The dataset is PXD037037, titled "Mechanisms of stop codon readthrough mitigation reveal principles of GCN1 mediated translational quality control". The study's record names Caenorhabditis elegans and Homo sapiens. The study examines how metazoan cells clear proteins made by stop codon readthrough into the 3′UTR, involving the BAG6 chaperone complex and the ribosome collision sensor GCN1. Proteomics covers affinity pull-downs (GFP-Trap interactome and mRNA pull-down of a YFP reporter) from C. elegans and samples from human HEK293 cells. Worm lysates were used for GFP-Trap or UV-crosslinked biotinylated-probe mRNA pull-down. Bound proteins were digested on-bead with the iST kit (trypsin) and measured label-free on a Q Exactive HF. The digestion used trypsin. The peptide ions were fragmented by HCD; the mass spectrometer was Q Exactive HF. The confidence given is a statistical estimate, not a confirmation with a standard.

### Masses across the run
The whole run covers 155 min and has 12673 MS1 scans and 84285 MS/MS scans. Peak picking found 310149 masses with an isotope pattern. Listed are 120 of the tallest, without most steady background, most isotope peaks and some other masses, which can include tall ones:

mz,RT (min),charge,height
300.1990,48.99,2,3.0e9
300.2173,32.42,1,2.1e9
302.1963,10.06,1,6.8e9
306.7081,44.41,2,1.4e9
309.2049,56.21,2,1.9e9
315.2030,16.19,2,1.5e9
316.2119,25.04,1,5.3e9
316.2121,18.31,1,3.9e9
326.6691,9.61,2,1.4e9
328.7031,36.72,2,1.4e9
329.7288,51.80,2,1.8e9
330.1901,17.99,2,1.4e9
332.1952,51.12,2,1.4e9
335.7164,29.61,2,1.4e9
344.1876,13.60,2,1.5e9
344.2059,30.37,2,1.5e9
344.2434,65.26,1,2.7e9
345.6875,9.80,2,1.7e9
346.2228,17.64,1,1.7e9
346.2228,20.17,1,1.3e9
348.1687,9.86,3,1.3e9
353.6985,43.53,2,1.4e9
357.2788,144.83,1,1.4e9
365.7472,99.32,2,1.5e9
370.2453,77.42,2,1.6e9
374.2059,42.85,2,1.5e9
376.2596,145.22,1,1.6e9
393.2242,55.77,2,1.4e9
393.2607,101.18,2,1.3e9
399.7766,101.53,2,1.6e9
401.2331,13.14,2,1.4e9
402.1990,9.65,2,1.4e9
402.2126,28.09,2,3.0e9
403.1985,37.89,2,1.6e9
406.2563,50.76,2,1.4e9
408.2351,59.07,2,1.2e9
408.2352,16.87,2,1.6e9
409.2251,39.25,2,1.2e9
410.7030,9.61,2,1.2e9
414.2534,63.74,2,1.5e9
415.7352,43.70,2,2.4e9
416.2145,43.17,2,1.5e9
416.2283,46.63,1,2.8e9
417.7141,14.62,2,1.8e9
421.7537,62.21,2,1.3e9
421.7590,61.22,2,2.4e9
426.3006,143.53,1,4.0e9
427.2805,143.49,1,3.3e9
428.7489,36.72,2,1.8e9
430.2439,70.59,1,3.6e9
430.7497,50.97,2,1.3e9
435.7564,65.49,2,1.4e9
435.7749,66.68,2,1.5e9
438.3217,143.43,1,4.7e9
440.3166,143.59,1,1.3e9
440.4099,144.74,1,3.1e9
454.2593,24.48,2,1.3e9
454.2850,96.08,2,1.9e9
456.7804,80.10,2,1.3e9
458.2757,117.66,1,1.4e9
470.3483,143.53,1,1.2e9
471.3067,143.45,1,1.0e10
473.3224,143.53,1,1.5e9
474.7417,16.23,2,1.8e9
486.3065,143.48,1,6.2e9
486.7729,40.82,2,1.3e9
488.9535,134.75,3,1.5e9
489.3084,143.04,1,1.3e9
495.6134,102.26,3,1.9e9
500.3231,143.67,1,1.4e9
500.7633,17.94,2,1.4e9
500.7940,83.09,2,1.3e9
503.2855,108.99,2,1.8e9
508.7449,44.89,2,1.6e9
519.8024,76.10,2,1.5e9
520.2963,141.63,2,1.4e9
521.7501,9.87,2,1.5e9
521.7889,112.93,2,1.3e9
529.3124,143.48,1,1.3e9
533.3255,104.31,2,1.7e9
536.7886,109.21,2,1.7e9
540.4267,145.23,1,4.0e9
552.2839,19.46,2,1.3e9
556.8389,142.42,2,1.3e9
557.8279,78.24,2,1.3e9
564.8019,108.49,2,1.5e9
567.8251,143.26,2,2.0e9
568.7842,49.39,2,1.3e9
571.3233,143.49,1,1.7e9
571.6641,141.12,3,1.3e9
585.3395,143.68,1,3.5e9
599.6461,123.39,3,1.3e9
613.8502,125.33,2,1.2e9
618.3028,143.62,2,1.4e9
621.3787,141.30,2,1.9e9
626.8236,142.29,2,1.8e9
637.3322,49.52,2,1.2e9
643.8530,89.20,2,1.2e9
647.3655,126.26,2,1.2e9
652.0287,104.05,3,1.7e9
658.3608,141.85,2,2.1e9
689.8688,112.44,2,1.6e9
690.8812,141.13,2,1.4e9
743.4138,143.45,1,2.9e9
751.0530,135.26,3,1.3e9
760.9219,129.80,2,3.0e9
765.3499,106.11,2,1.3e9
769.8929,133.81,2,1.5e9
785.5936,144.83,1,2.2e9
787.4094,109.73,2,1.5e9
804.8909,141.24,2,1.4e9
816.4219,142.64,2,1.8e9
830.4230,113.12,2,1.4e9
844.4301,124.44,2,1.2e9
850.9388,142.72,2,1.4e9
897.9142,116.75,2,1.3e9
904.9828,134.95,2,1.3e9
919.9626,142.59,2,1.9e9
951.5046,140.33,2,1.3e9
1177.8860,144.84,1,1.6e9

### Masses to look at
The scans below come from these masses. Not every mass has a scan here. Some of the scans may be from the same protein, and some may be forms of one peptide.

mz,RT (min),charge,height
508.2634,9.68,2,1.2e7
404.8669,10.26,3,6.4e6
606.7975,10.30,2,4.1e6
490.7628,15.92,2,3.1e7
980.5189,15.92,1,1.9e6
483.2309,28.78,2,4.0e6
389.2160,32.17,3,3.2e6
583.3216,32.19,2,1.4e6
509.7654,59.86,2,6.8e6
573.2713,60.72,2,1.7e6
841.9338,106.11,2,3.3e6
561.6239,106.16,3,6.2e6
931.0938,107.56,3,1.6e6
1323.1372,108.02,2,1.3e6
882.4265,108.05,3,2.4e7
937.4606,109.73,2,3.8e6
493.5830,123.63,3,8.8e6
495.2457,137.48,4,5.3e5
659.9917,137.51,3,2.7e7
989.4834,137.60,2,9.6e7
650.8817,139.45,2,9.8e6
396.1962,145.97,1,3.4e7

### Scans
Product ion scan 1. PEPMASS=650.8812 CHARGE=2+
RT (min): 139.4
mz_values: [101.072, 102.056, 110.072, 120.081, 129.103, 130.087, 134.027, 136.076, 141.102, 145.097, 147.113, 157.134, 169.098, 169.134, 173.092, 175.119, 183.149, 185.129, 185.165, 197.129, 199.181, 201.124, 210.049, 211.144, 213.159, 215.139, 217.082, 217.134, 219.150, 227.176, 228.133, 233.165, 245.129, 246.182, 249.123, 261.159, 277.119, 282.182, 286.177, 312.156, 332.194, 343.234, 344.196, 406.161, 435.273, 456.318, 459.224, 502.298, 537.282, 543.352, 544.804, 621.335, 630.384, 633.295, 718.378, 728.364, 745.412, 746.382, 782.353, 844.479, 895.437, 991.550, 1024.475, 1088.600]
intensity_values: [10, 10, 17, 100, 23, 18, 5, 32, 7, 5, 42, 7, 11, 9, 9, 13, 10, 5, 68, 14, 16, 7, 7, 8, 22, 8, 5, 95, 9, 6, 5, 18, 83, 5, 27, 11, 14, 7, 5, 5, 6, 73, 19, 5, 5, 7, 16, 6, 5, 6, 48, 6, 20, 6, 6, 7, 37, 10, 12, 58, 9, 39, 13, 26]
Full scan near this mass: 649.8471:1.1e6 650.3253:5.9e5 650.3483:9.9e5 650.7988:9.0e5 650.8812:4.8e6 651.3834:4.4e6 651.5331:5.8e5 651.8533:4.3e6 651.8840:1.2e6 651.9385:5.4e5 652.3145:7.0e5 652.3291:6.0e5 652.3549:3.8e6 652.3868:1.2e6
Putative IDs:
#1 VLPFVDSSLPVK (prob. 0.99)
Annotated peaks: 120.081 imm. F, 217.134 internal PF-28, 245.129 internal PF, 343.234 y3, 185.165 a2, 844.479 y8, 544.804 y10^2, 147.113 y1, 991.550 y9, 745.412 y7, 1088.600 y10, 129.103 y1-18, 213.159 b2, 630.384 y6, 344.196 internal PFV, 130.087 y1-17, 459.224 internal PFVD, 197.129 internal PV, 183.149 internal LP-28, 169.134 internal PV-28, 211.144 internal LP, 201.124 internal SL, 456.318 y4, 543.352 y5, 246.182 y2

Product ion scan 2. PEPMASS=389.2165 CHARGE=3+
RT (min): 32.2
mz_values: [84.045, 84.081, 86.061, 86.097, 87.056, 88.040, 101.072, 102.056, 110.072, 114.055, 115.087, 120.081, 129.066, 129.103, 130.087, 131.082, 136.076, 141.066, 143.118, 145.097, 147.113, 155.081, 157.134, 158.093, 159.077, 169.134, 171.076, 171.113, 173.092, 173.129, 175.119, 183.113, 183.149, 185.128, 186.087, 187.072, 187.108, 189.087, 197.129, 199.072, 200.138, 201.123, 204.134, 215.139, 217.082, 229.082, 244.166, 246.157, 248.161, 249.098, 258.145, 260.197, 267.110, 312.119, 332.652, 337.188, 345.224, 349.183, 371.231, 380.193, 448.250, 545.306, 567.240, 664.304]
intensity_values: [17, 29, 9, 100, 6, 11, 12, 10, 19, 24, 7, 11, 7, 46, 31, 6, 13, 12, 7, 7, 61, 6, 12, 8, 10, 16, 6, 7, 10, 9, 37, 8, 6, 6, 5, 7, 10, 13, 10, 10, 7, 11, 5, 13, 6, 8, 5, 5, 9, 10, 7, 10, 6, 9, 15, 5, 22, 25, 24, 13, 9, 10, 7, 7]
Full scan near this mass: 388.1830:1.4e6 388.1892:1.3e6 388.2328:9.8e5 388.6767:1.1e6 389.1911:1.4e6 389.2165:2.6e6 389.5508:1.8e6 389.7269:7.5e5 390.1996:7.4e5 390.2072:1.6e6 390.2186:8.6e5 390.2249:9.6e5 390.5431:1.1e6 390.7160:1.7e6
Putative IDs:
#1 IEHLQPVSSR (prob. 0.99)
Annotated peaks: 86.097 imm. L/I, 175.119 y1, 349.183 y3, 110.072 imm. H, 84.045 imm. E-18, 380.193 b3, 215.139 a2, 101.072 imm. Q, 545.306 y5, 102.056 imm. E, 448.250 y4, 158.093 y1-17, 337.188 y6^2

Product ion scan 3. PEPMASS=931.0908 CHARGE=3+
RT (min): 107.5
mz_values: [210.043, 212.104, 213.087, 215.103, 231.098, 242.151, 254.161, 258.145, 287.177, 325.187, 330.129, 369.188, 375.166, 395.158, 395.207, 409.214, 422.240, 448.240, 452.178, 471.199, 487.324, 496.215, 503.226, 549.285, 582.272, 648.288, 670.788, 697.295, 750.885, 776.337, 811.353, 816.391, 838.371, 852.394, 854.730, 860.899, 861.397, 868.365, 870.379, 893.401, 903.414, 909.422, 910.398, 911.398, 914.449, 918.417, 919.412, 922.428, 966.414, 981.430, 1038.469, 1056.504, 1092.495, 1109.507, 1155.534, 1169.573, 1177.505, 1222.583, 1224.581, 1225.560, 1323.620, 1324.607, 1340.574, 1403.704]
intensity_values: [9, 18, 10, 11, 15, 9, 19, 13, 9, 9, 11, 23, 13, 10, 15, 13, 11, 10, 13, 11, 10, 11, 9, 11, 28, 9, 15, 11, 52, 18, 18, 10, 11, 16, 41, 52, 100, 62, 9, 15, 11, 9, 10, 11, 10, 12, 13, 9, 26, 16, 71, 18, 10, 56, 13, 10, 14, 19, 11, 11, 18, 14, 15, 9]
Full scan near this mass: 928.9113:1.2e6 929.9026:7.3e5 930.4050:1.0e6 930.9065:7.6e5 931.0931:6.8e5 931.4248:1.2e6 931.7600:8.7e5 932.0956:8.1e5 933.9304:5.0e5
Putative IDs:
#1 AGGPGMAATHDPNYQTLAGIGNDC[+57.0215]FQK (prob. 0.99)
Annotated peaks: 1038.469 y9, 868.365 y7, 1109.507 y10, 582.272 y4, 966.414 b11, 1222.583 y11, 776.337 b16-18^2, 811.353 y6, 1323.620 y12, 212.104 internal GGP, 981.430 y8, 1340.574 b14, 670.788 b14^2, 1177.505 b13, 258.145 y2-17, 375.166 internal PNY, 422.240 y3, 471.199 b6, 697.295 y5, 1092.495 y10-17, 242.151 internal LAG, 503.226 internal PNYQ

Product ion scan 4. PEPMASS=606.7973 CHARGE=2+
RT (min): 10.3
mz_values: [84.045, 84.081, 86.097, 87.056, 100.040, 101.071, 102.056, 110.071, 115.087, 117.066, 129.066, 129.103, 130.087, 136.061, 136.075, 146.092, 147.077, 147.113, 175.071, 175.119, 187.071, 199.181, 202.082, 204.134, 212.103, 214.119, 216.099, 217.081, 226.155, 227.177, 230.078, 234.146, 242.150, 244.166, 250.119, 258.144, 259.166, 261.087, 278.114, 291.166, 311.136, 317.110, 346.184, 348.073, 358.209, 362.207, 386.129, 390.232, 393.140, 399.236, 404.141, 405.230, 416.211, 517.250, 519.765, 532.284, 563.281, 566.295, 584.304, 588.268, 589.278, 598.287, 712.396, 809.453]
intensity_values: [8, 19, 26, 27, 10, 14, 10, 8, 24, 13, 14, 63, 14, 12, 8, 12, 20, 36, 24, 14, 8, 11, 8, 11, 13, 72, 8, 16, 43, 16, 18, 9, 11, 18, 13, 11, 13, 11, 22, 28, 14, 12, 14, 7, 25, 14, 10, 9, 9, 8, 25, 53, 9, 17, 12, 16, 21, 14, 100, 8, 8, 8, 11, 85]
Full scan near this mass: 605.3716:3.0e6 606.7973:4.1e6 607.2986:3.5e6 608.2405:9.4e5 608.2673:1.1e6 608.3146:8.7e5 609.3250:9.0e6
Putative IDs:
#1 SSNDPKPEGGPK (prob. 0.99)
Annotated peaks: 584.304 y6, 809.453 y8, 129.103 y1-18, 405.230 y8^2, 226.155 y2-18, 147.113 y1, 87.056 imm. N, 404.141 b4, 358.209 y4, 175.071 b2, 563.281 y11^2, 147.077 a2, 84.081 imm. K-17, 244.166 y2, 130.087 y1-17, 566.295 y6-18, 212.103 internal GGP, 317.110 internal SND, 519.765 y10^2, 712.396 y7, 386.129 b4-18, 102.056 imm. E, 84.045 imm. E-18, 598.287 parent-17^2

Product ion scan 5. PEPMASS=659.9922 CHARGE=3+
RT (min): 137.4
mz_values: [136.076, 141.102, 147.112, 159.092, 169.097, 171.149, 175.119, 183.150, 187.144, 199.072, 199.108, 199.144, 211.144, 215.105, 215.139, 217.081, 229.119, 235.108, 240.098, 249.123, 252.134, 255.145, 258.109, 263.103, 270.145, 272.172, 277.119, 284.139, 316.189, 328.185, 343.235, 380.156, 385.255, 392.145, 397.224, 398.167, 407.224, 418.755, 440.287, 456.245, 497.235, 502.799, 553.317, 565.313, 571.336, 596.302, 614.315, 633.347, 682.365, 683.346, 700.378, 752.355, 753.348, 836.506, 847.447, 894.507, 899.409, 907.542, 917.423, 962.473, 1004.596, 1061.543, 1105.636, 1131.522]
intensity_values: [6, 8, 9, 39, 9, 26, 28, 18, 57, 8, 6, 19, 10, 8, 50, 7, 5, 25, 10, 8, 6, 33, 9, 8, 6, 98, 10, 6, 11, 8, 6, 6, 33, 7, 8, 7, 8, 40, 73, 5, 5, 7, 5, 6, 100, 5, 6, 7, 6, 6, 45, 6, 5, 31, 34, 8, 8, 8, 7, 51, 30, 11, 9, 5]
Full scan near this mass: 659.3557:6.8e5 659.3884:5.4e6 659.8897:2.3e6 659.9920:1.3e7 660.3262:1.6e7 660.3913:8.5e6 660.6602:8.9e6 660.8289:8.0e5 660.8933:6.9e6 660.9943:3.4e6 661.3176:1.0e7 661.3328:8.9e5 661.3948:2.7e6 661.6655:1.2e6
Putative IDs:
#1 VVEQGTSSEVDFEWIPR (prob. 0.99)
Annotated peaks: 571.336 y4, 272.172 y2, 962.473 y7, 700.378 y5, 159.092 imm. W, 847.447 y6, 385.255 y3, 255.145 y2-17, 175.119 y1, 171.149 a2, 235.108 internal DF-28, 199.144 b2, 183.150 internal IP-28, 1061.543 y8, 240.098 internal EQ-18, 277.119 internal FE, 211.144 internal IP, 258.109 internal EQ, 199.072 internal SE-18, 899.409 b9-18, 263.103 internal DF, 215.105 internal VD, 249.123 internal FE-28, 397.224 internal WIP, 328.185 b3, 217.081 internal SE, 917.423 b9, 392.145 internal DFE, 614.315 b6, 682.365 y5-18, 596.302 b6-18, 753.348 y13-17^2, 229.119 internal VE, 1131.522 b11, 456.245 b4
Likely co-fragmented peptide: TLTPAPWLPPVK [z=2] - 147.112 y1, 215.139 b2, 316.189 b3, 343.235 y3, 440.287 y4, 836.506 y7, 907.542 y8, 1004.596 y9, 1105.636 y10

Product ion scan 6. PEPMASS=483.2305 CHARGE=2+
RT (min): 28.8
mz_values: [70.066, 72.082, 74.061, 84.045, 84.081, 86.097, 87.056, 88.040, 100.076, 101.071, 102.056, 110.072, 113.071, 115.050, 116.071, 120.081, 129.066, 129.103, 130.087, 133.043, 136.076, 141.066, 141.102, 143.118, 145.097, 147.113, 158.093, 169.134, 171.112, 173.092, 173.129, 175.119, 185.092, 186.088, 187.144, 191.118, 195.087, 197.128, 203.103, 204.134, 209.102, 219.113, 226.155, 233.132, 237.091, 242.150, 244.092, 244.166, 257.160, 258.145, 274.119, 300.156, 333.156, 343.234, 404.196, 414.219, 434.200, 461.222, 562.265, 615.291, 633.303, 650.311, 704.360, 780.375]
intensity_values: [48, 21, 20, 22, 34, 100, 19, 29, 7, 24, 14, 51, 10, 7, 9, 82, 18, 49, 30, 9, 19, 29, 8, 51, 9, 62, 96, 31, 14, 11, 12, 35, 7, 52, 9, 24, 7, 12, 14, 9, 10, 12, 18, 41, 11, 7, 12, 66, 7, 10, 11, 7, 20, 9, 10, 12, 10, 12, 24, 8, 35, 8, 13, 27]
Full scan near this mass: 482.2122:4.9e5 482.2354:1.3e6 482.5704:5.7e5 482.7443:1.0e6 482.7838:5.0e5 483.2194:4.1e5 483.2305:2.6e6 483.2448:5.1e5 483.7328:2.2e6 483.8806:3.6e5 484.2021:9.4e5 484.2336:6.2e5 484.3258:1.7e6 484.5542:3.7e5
Putative IDs:
#1 NAFATGC[+57.0215]PK (prob. 0.99)
Annotated peaks: 158.093 a2, 120.081 imm. F, 244.166 y2, 147.113 y1, 186.088 b2, 129.103 y1-18, 70.066 imm. P, 633.303 y6, 84.081 imm. K-17, 130.087 y1-17, 780.375 y7, 562.265 b6, 333.156 b3, 74.061 imm. T, 87.056 a1, 226.155 y2-18, 461.222 y4, 404.196 b4, 133.043 imm. C(cam), 615.291 y6-18

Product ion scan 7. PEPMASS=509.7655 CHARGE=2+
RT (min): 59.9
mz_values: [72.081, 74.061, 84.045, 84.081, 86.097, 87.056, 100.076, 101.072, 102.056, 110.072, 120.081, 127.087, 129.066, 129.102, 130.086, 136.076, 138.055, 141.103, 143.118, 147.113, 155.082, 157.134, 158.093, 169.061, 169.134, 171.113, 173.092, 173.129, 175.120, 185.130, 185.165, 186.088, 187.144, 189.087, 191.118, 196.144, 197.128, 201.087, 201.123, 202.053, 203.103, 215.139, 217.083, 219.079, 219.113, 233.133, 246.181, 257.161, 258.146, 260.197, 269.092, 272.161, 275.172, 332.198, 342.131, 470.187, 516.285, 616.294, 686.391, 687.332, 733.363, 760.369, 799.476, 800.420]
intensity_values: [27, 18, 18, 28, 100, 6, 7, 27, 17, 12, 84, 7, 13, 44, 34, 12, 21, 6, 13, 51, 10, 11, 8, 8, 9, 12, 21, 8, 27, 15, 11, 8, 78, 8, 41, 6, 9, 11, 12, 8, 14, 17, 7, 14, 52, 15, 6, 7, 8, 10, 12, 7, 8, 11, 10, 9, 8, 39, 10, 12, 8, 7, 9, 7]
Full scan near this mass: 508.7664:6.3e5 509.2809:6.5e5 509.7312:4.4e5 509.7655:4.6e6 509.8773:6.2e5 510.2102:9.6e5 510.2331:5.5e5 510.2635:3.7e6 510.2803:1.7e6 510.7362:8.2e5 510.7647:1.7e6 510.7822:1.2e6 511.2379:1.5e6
Putative IDs:
#1 FALAPN[+0.9840]EQK (prob. 0.95)
Annotated peaks: 86.097 imm. L/I, 120.081 imm. F, 219.113 b2, 147.113 y1, 129.102 y1-18, 191.118 a2, 616.294 y5, 130.086 y1-17, 84.081 imm. K-17, 101.072 imm. Q, 84.045 imm. E-18, 102.056 imm. E, 687.332 y6, 332.198 b3, 342.131 internal PN[+0.9840]E, 470.187 internal PN[+0.9840]EQ, 275.172 y2, 258.146 y2-17, 800.420 y7, 257.161 y2-18

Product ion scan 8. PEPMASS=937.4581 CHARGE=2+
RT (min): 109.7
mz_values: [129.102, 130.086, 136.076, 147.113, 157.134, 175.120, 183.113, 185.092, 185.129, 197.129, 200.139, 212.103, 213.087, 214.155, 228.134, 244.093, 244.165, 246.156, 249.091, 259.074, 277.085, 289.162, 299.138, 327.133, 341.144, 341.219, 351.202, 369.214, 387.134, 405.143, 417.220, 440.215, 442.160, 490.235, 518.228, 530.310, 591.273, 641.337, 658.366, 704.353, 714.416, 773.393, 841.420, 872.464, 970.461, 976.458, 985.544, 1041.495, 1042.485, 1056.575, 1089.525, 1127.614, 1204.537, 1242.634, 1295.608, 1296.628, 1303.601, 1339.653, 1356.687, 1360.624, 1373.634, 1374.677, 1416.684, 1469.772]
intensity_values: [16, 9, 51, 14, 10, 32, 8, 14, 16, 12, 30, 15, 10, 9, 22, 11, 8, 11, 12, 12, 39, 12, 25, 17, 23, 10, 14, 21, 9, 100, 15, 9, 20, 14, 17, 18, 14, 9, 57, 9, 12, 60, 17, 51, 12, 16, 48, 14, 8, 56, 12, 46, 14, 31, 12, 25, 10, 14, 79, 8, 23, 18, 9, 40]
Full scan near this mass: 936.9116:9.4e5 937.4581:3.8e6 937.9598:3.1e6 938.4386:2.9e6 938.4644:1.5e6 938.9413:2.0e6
Putative IDs:
#1 M[+15.9949]EQINDAALVDQLQNR (prob. 0.99)
Annotated peaks: 405.143 b3, 1356.687 y12, 773.393 y6, 658.366 y5, 1056.575 y9, 872.464 y7, 985.544 y8, 1127.614 y10, 1469.772 y13, 277.085 b2, 175.120 y1, 1242.634 y11, 200.139 internal IN-28, 341.144 b3-64, 228.134 internal IN, 530.310 y4, 518.228 b4, 185.129 internal AL, 417.220 y3, 1339.653 y12-17, 490.235 a4, 289.162 y2, 259.074 b2-18, 249.091 a2, 244.093 internal DQ, 157.134 internal AL-28, 213.087 b2-64, 387.134 b3-18, 641.337 y5-17

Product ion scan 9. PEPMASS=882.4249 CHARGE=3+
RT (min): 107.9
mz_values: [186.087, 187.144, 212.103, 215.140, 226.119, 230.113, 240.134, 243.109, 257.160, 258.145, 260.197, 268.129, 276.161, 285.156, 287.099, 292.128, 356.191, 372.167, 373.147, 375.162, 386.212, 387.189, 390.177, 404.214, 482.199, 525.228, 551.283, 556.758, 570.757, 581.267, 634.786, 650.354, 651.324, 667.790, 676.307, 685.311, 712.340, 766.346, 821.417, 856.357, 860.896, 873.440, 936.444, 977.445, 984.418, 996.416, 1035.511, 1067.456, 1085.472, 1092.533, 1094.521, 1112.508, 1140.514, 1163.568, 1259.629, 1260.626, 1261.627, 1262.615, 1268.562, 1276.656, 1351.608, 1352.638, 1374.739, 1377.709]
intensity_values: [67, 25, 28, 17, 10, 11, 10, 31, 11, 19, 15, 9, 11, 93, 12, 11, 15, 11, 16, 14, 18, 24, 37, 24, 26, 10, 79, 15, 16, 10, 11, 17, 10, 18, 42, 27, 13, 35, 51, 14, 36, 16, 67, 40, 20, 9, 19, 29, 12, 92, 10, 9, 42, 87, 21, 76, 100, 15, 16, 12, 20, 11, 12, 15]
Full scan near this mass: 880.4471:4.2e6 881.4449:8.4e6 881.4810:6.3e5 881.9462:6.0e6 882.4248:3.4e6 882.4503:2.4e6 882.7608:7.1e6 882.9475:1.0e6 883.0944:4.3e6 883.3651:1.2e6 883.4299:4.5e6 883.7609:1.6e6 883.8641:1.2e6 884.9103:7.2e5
Putative IDs:
#1 NAVAGTHDPNYQTLAGVDGNVFQEK (prob. 0.99)
Annotated peaks: 285.156 b3, 1092.533 y10, 1163.568 y11, 551.283 y4, 936.444 y8, 186.087 b2, 821.417 y7, 1140.514 b11, 676.307 b13-18^2, 977.445 b10, 766.346 b8, 212.103 internal PN, 685.311 b13^2, 187.144 internal TL-28, 404.214 y3, 387.189 y3-17, 1259.629 y12-17, 1351.608 b13-18, 1035.511 y9, 258.145 y2-18, 215.140 internal TL, 650.354 y5, 570.757 b11^2, 1268.562 b12, 356.191 b4, 1377.709 y13, 375.162 b8-17^2, 1276.656 y12, 287.099 internal DGN, 292.128 internal YQ, 634.786 b12^2, 257.160 a3, 230.113 internal QT, 651.324 b7, 268.129 b3-17, 1112.508 a11

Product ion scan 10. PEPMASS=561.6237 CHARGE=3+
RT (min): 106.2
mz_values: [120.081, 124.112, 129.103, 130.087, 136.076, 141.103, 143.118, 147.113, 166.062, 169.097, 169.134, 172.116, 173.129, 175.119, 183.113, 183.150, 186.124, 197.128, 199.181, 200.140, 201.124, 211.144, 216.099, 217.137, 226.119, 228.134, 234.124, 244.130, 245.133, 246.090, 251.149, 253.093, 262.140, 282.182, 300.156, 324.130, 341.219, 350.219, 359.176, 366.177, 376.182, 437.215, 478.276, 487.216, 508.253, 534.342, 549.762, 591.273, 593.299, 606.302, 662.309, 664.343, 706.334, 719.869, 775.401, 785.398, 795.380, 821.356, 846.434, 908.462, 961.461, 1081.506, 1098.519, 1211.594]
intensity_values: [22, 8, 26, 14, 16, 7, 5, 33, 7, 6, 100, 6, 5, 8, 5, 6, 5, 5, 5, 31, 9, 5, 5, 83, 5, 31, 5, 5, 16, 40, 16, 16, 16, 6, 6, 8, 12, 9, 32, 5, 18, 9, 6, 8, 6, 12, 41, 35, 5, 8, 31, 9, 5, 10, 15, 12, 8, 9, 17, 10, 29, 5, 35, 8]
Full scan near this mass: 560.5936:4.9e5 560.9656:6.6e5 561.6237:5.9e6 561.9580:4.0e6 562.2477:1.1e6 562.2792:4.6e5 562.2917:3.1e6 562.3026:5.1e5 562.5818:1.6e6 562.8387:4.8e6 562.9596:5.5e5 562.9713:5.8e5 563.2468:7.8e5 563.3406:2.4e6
Putative IDs:
#1 IMNLIHDALASQNDK (prob. 0.99)
Annotated peaks: 217.137 a2, 549.762 y10^2, 246.090 internal MN, 1098.519 y10, 591.273 y5, 147.113 y1, 359.176 b3, 228.134 internal NL, 200.140 internal NL-28, 662.309 y6, 961.461 y9, 129.103 y1-18, 376.182 y3, 846.434 y8, 253.093 internal HD, 245.133 b2, 262.140 y2, 251.149 internal IH, 775.401 y7, 130.087 y1-17, 785.398 y14^2, 341.219 internal NLI, 719.869 y13^2, 908.462 b8, 437.215 internal IHDA, 606.302 y11^2, 324.130 internal HDA, 1211.594 y11, 487.216 y4-17, 478.276 internal NLIH, 300.156 internal DAL, 366.177 internal IHD, 1081.506 y10-17, 216.099 internal SQ, 244.130 y2-18

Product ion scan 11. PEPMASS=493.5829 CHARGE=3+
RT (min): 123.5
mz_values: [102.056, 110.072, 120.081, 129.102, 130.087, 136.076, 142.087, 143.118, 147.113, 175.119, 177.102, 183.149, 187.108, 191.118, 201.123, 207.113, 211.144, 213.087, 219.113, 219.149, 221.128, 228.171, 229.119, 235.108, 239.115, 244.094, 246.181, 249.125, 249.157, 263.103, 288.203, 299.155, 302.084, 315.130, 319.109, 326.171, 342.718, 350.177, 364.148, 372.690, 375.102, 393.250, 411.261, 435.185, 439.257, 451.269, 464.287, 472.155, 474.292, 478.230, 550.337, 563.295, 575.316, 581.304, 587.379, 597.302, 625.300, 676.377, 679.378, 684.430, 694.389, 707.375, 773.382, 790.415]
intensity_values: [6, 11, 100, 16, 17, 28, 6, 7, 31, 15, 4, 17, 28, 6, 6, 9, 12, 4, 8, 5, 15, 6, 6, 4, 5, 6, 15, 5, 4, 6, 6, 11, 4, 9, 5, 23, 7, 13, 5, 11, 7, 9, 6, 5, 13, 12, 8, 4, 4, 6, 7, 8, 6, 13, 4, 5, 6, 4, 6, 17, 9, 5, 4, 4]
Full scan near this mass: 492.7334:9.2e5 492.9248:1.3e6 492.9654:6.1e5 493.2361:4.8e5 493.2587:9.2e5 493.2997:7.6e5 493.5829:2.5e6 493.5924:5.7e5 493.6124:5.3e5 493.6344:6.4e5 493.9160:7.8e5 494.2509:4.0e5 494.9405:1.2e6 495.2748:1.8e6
Putative IDs:
#1 AYK[+58.0055]GFFDQAFVK (prob. 0.70)
#2 none of these (prob. 0.30)
Annotated peaks: 120.081 imm. F, 147.113 y1, 136.076 imm. Y, 130.087 y1-17, 129.102 y1-18, 246.181 y2, 207.113 a2, 315.130 internal DQA, 393.250 y3, 464.287 y4, 625.300 b5, 575.316 y5-17, 478.230 b4, 228.171 y2-18, 707.375 y6, 597.302 a5, 235.108 b2

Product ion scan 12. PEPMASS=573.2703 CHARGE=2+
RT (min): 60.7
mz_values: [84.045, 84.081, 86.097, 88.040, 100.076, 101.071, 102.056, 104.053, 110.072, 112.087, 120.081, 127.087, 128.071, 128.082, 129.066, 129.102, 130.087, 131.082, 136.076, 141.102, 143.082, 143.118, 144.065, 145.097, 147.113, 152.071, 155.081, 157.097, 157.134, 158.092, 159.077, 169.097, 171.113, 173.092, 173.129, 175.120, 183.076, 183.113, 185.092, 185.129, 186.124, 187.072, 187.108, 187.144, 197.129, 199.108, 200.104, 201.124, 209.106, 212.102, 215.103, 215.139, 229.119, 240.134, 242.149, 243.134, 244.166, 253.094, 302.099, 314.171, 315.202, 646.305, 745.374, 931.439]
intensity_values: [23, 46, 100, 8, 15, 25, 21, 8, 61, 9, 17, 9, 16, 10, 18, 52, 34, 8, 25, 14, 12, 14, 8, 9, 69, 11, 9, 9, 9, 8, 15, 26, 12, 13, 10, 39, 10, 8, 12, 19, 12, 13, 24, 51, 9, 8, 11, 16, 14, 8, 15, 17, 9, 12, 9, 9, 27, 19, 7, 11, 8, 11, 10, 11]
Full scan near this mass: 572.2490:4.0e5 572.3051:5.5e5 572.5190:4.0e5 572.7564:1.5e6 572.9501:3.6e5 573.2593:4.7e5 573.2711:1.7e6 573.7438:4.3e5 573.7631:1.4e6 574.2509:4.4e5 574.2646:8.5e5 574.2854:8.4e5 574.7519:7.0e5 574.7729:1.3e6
Putative IDs:
#1 VDGEVTDDAPK (prob. 0.99)
Annotated peaks: 147.113 y1, 129.102 y1-18, 84.081 imm. K-17, 130.087 y1-17, 244.166 y2, 187.108 a2, 84.045 imm. E-18, 102.056 imm. E, 215.103 b2, 646.305 y6, 931.439 y9, 745.374 y7, 88.040 imm. D, 315.202 y3

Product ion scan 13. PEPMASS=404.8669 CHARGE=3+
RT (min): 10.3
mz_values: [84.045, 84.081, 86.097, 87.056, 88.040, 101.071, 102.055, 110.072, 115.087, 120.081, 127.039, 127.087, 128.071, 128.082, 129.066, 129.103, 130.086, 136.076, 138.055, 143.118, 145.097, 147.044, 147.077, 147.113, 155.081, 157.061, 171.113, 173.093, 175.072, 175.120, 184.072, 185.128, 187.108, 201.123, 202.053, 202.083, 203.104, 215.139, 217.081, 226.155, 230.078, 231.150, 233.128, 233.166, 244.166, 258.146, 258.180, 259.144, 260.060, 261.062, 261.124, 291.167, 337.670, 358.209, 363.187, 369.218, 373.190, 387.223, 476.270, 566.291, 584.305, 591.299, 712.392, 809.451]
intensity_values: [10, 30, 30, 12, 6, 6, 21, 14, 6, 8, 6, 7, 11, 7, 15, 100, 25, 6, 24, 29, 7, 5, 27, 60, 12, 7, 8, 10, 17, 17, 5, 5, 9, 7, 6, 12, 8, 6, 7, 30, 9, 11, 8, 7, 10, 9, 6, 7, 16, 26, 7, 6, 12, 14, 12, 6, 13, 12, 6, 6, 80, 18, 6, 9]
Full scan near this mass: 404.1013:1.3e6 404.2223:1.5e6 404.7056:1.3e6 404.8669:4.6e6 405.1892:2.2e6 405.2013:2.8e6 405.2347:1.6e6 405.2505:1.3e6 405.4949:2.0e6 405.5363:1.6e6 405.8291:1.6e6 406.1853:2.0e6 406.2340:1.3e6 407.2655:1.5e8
Same neutral mass as scan 4, at another charge and at about the same time. Shared peaks include scan 4's b2, y1, y2, y4, y6 and y8.
Putative IDs:
#1 SSNDPKPEGGPK (prob. 0.99)
Annotated peaks: 129.103 y1-18, 584.305 y6, 147.113 y1, 84.081 imm. K-17, 226.155 y2-18, 147.077 a2, 130.086 y1-17, 102.055 imm. E, 175.072 b2, 358.209 y4, 87.056 imm. N, 244.166 y2, 84.045 imm. E-18, 809.451 y8, 157.061 b2-18, 88.040 imm. D, 566.291 y6-18

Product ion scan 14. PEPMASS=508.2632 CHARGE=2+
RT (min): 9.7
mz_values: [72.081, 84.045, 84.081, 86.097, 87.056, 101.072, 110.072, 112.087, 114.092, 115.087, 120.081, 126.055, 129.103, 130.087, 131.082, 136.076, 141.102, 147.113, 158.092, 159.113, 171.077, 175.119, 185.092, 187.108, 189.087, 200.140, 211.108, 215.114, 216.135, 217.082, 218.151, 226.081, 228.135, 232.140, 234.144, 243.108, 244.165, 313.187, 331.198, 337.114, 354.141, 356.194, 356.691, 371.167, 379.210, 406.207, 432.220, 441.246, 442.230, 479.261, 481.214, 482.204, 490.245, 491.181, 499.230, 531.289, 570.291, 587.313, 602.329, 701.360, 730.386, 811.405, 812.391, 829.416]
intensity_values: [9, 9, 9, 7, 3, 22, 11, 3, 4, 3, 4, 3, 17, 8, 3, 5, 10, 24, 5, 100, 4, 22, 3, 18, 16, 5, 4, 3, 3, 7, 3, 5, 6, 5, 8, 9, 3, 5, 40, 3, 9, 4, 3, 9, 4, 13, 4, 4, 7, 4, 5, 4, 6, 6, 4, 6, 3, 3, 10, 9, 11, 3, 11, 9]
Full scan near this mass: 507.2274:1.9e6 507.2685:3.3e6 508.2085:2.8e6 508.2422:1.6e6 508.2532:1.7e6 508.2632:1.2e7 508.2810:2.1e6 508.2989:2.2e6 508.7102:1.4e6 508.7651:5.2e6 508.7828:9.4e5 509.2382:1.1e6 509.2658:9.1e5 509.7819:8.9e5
Putative IDs:
#1 SVQNQQPSK (prob. 0.99)
Annotated peaks: 159.113 a2, 331.198 y3, 147.113 y1, 101.072 imm. Q, 187.108 b2, 129.103 y1-18, 406.207 y7-18^2, 812.391 y7-17, 829.416 y7, 84.045 imm. Q-17, 72.081 imm. V, 371.167 internal QNQ, 701.360 y6, 243.108 internal QN, 84.081 imm. K-17, 130.087 y1-17, 234.144 y2, 442.230 y4-17, 228.135 internal VQ, 200.140 internal VQ-28, 313.187 y3-18, 441.246 y4-18, 499.230 internal QNQQ, 587.313 y5, 215.114 internal QN-28, 216.135 y2-18, 811.405 y7-18, 185.092 internal PS, 570.291 y5-17, 87.056 imm. N

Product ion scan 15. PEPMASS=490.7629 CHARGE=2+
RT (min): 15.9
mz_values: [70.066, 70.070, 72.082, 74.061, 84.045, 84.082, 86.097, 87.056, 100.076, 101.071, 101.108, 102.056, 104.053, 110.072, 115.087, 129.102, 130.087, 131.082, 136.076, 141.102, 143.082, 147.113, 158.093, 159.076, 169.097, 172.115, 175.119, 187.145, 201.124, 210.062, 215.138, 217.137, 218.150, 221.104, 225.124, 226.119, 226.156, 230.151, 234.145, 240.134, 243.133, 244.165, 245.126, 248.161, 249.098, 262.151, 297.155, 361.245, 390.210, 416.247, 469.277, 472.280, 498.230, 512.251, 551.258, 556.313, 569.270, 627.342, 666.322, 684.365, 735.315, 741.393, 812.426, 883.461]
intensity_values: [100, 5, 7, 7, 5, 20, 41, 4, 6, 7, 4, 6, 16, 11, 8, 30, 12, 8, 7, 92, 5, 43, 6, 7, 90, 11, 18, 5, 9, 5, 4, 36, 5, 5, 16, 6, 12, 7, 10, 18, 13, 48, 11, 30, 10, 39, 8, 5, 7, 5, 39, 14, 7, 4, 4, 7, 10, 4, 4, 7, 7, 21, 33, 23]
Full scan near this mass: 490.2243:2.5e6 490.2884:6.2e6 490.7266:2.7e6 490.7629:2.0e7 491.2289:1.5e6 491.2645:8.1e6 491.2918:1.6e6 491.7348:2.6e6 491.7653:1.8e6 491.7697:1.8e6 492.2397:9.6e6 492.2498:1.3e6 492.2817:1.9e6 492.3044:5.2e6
Putative IDs:
#1 PAAGGASPGAPK (prob. 0.99)
Annotated peaks: 70.066 imm. P, 141.102 a2, 169.097 b2, 244.165 y2, 147.113 y1, 469.277 y5, 812.426 y10, 129.102 y1-18, 883.461 y11, 741.393 y9, 84.082 imm. K-17, 240.134 b3, 226.156 y2-18, 130.087 y1-17, 115.087 internal AA-28, 297.155 b4, 131.082 internal AS-28, 684.365 y8, 159.076 internal AS, 556.313 y6, 226.119 internal PGA, 143.082 internal AA, 101.108 imm. K, 512.251 b7, 666.322 b9, 627.342 y7

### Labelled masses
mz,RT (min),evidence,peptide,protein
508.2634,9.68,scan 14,SVQNQQPSK,eif-3.L
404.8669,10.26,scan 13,SSNDPKPEGGPK,C03C11.1
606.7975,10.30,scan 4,SSNDPKPEGGPK,C03C11.1
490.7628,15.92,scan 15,PAAGGASPGAPK,C03C11.1
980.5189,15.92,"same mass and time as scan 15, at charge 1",PAAGGASPGAPK,C03C11.1
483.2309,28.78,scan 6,NAFATGC[+57.0215]PK,eif-3.L
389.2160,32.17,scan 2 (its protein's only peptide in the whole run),IEHLQPVSSR,nos-3 (rests on one peptide)
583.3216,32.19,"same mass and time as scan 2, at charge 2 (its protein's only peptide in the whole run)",IEHLQPVSSR,nos-3 (rests on one peptide)
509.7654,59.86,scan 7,FALAPN[+0.9840]EQK,Cytochrome b-c1 complex subunit 8 (O45525)
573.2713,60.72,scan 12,VDGEVTDDAPK,trap-1
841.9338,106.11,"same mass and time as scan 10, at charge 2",IMNLIHDALASQNDK,pqn-70
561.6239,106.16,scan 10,IMNLIHDALASQNDK,pqn-70
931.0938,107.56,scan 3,AGGPGMAATHDPNYQTLAGIGNDC[+57.0215]FQK,C03C11.1
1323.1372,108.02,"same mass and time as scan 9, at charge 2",NAVAGTHDPNYQTLAGVDGNVFQEK,C03C11.1
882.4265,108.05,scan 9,NAVAGTHDPNYQTLAGVDGNVFQEK,C03C11.1
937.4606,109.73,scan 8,M[+15.9949]EQINDAALVDQLQNR,pqn-70
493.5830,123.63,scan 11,AYK[+58.0055]GFFDQAFVK (uncertain),"Cytochrome b-c1 complex subunit 8 (O45525), if the peptide is right"
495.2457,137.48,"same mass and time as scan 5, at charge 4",VVEQGTSSEVDFEWIPR,trap-1
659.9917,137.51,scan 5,VVEQGTSSEVDFEWIPR,trap-1
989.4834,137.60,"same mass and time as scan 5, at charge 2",VVEQGTSSEVDFEWIPR,trap-1
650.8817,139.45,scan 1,VLPFVDSSLPVK,lys-8
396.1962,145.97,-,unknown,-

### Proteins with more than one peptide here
- Scans 3, 4, 9, 13 and 15: 4 peptides of Collagen triple helix repeat protein (C03C11.1, Q9XVT6). These scans cover residues 68-79, 85-109 and 160-198 of its 199 residues.
- Scans 5 and 12: 2 peptides of Translocon-associated protein subunit alpha (trap-1, Q95XT5). These scans cover residues 23-33 and 215-231 of its 257 residues.
- Scans 6 and 14: 2 peptides of Eukaryotic translation initiation factor 3 subunit L (eif-3.L, Q95QW0). These scans cover residues 316-324 and 383-391 of its 537 residues.
- Scans 8 and 10: 2 peptides of Prion-like-(Q/N-rich)-domain-bearing protein (pqn-70, Q7JLH5). These scans cover residues 173-203 of its 243 residues.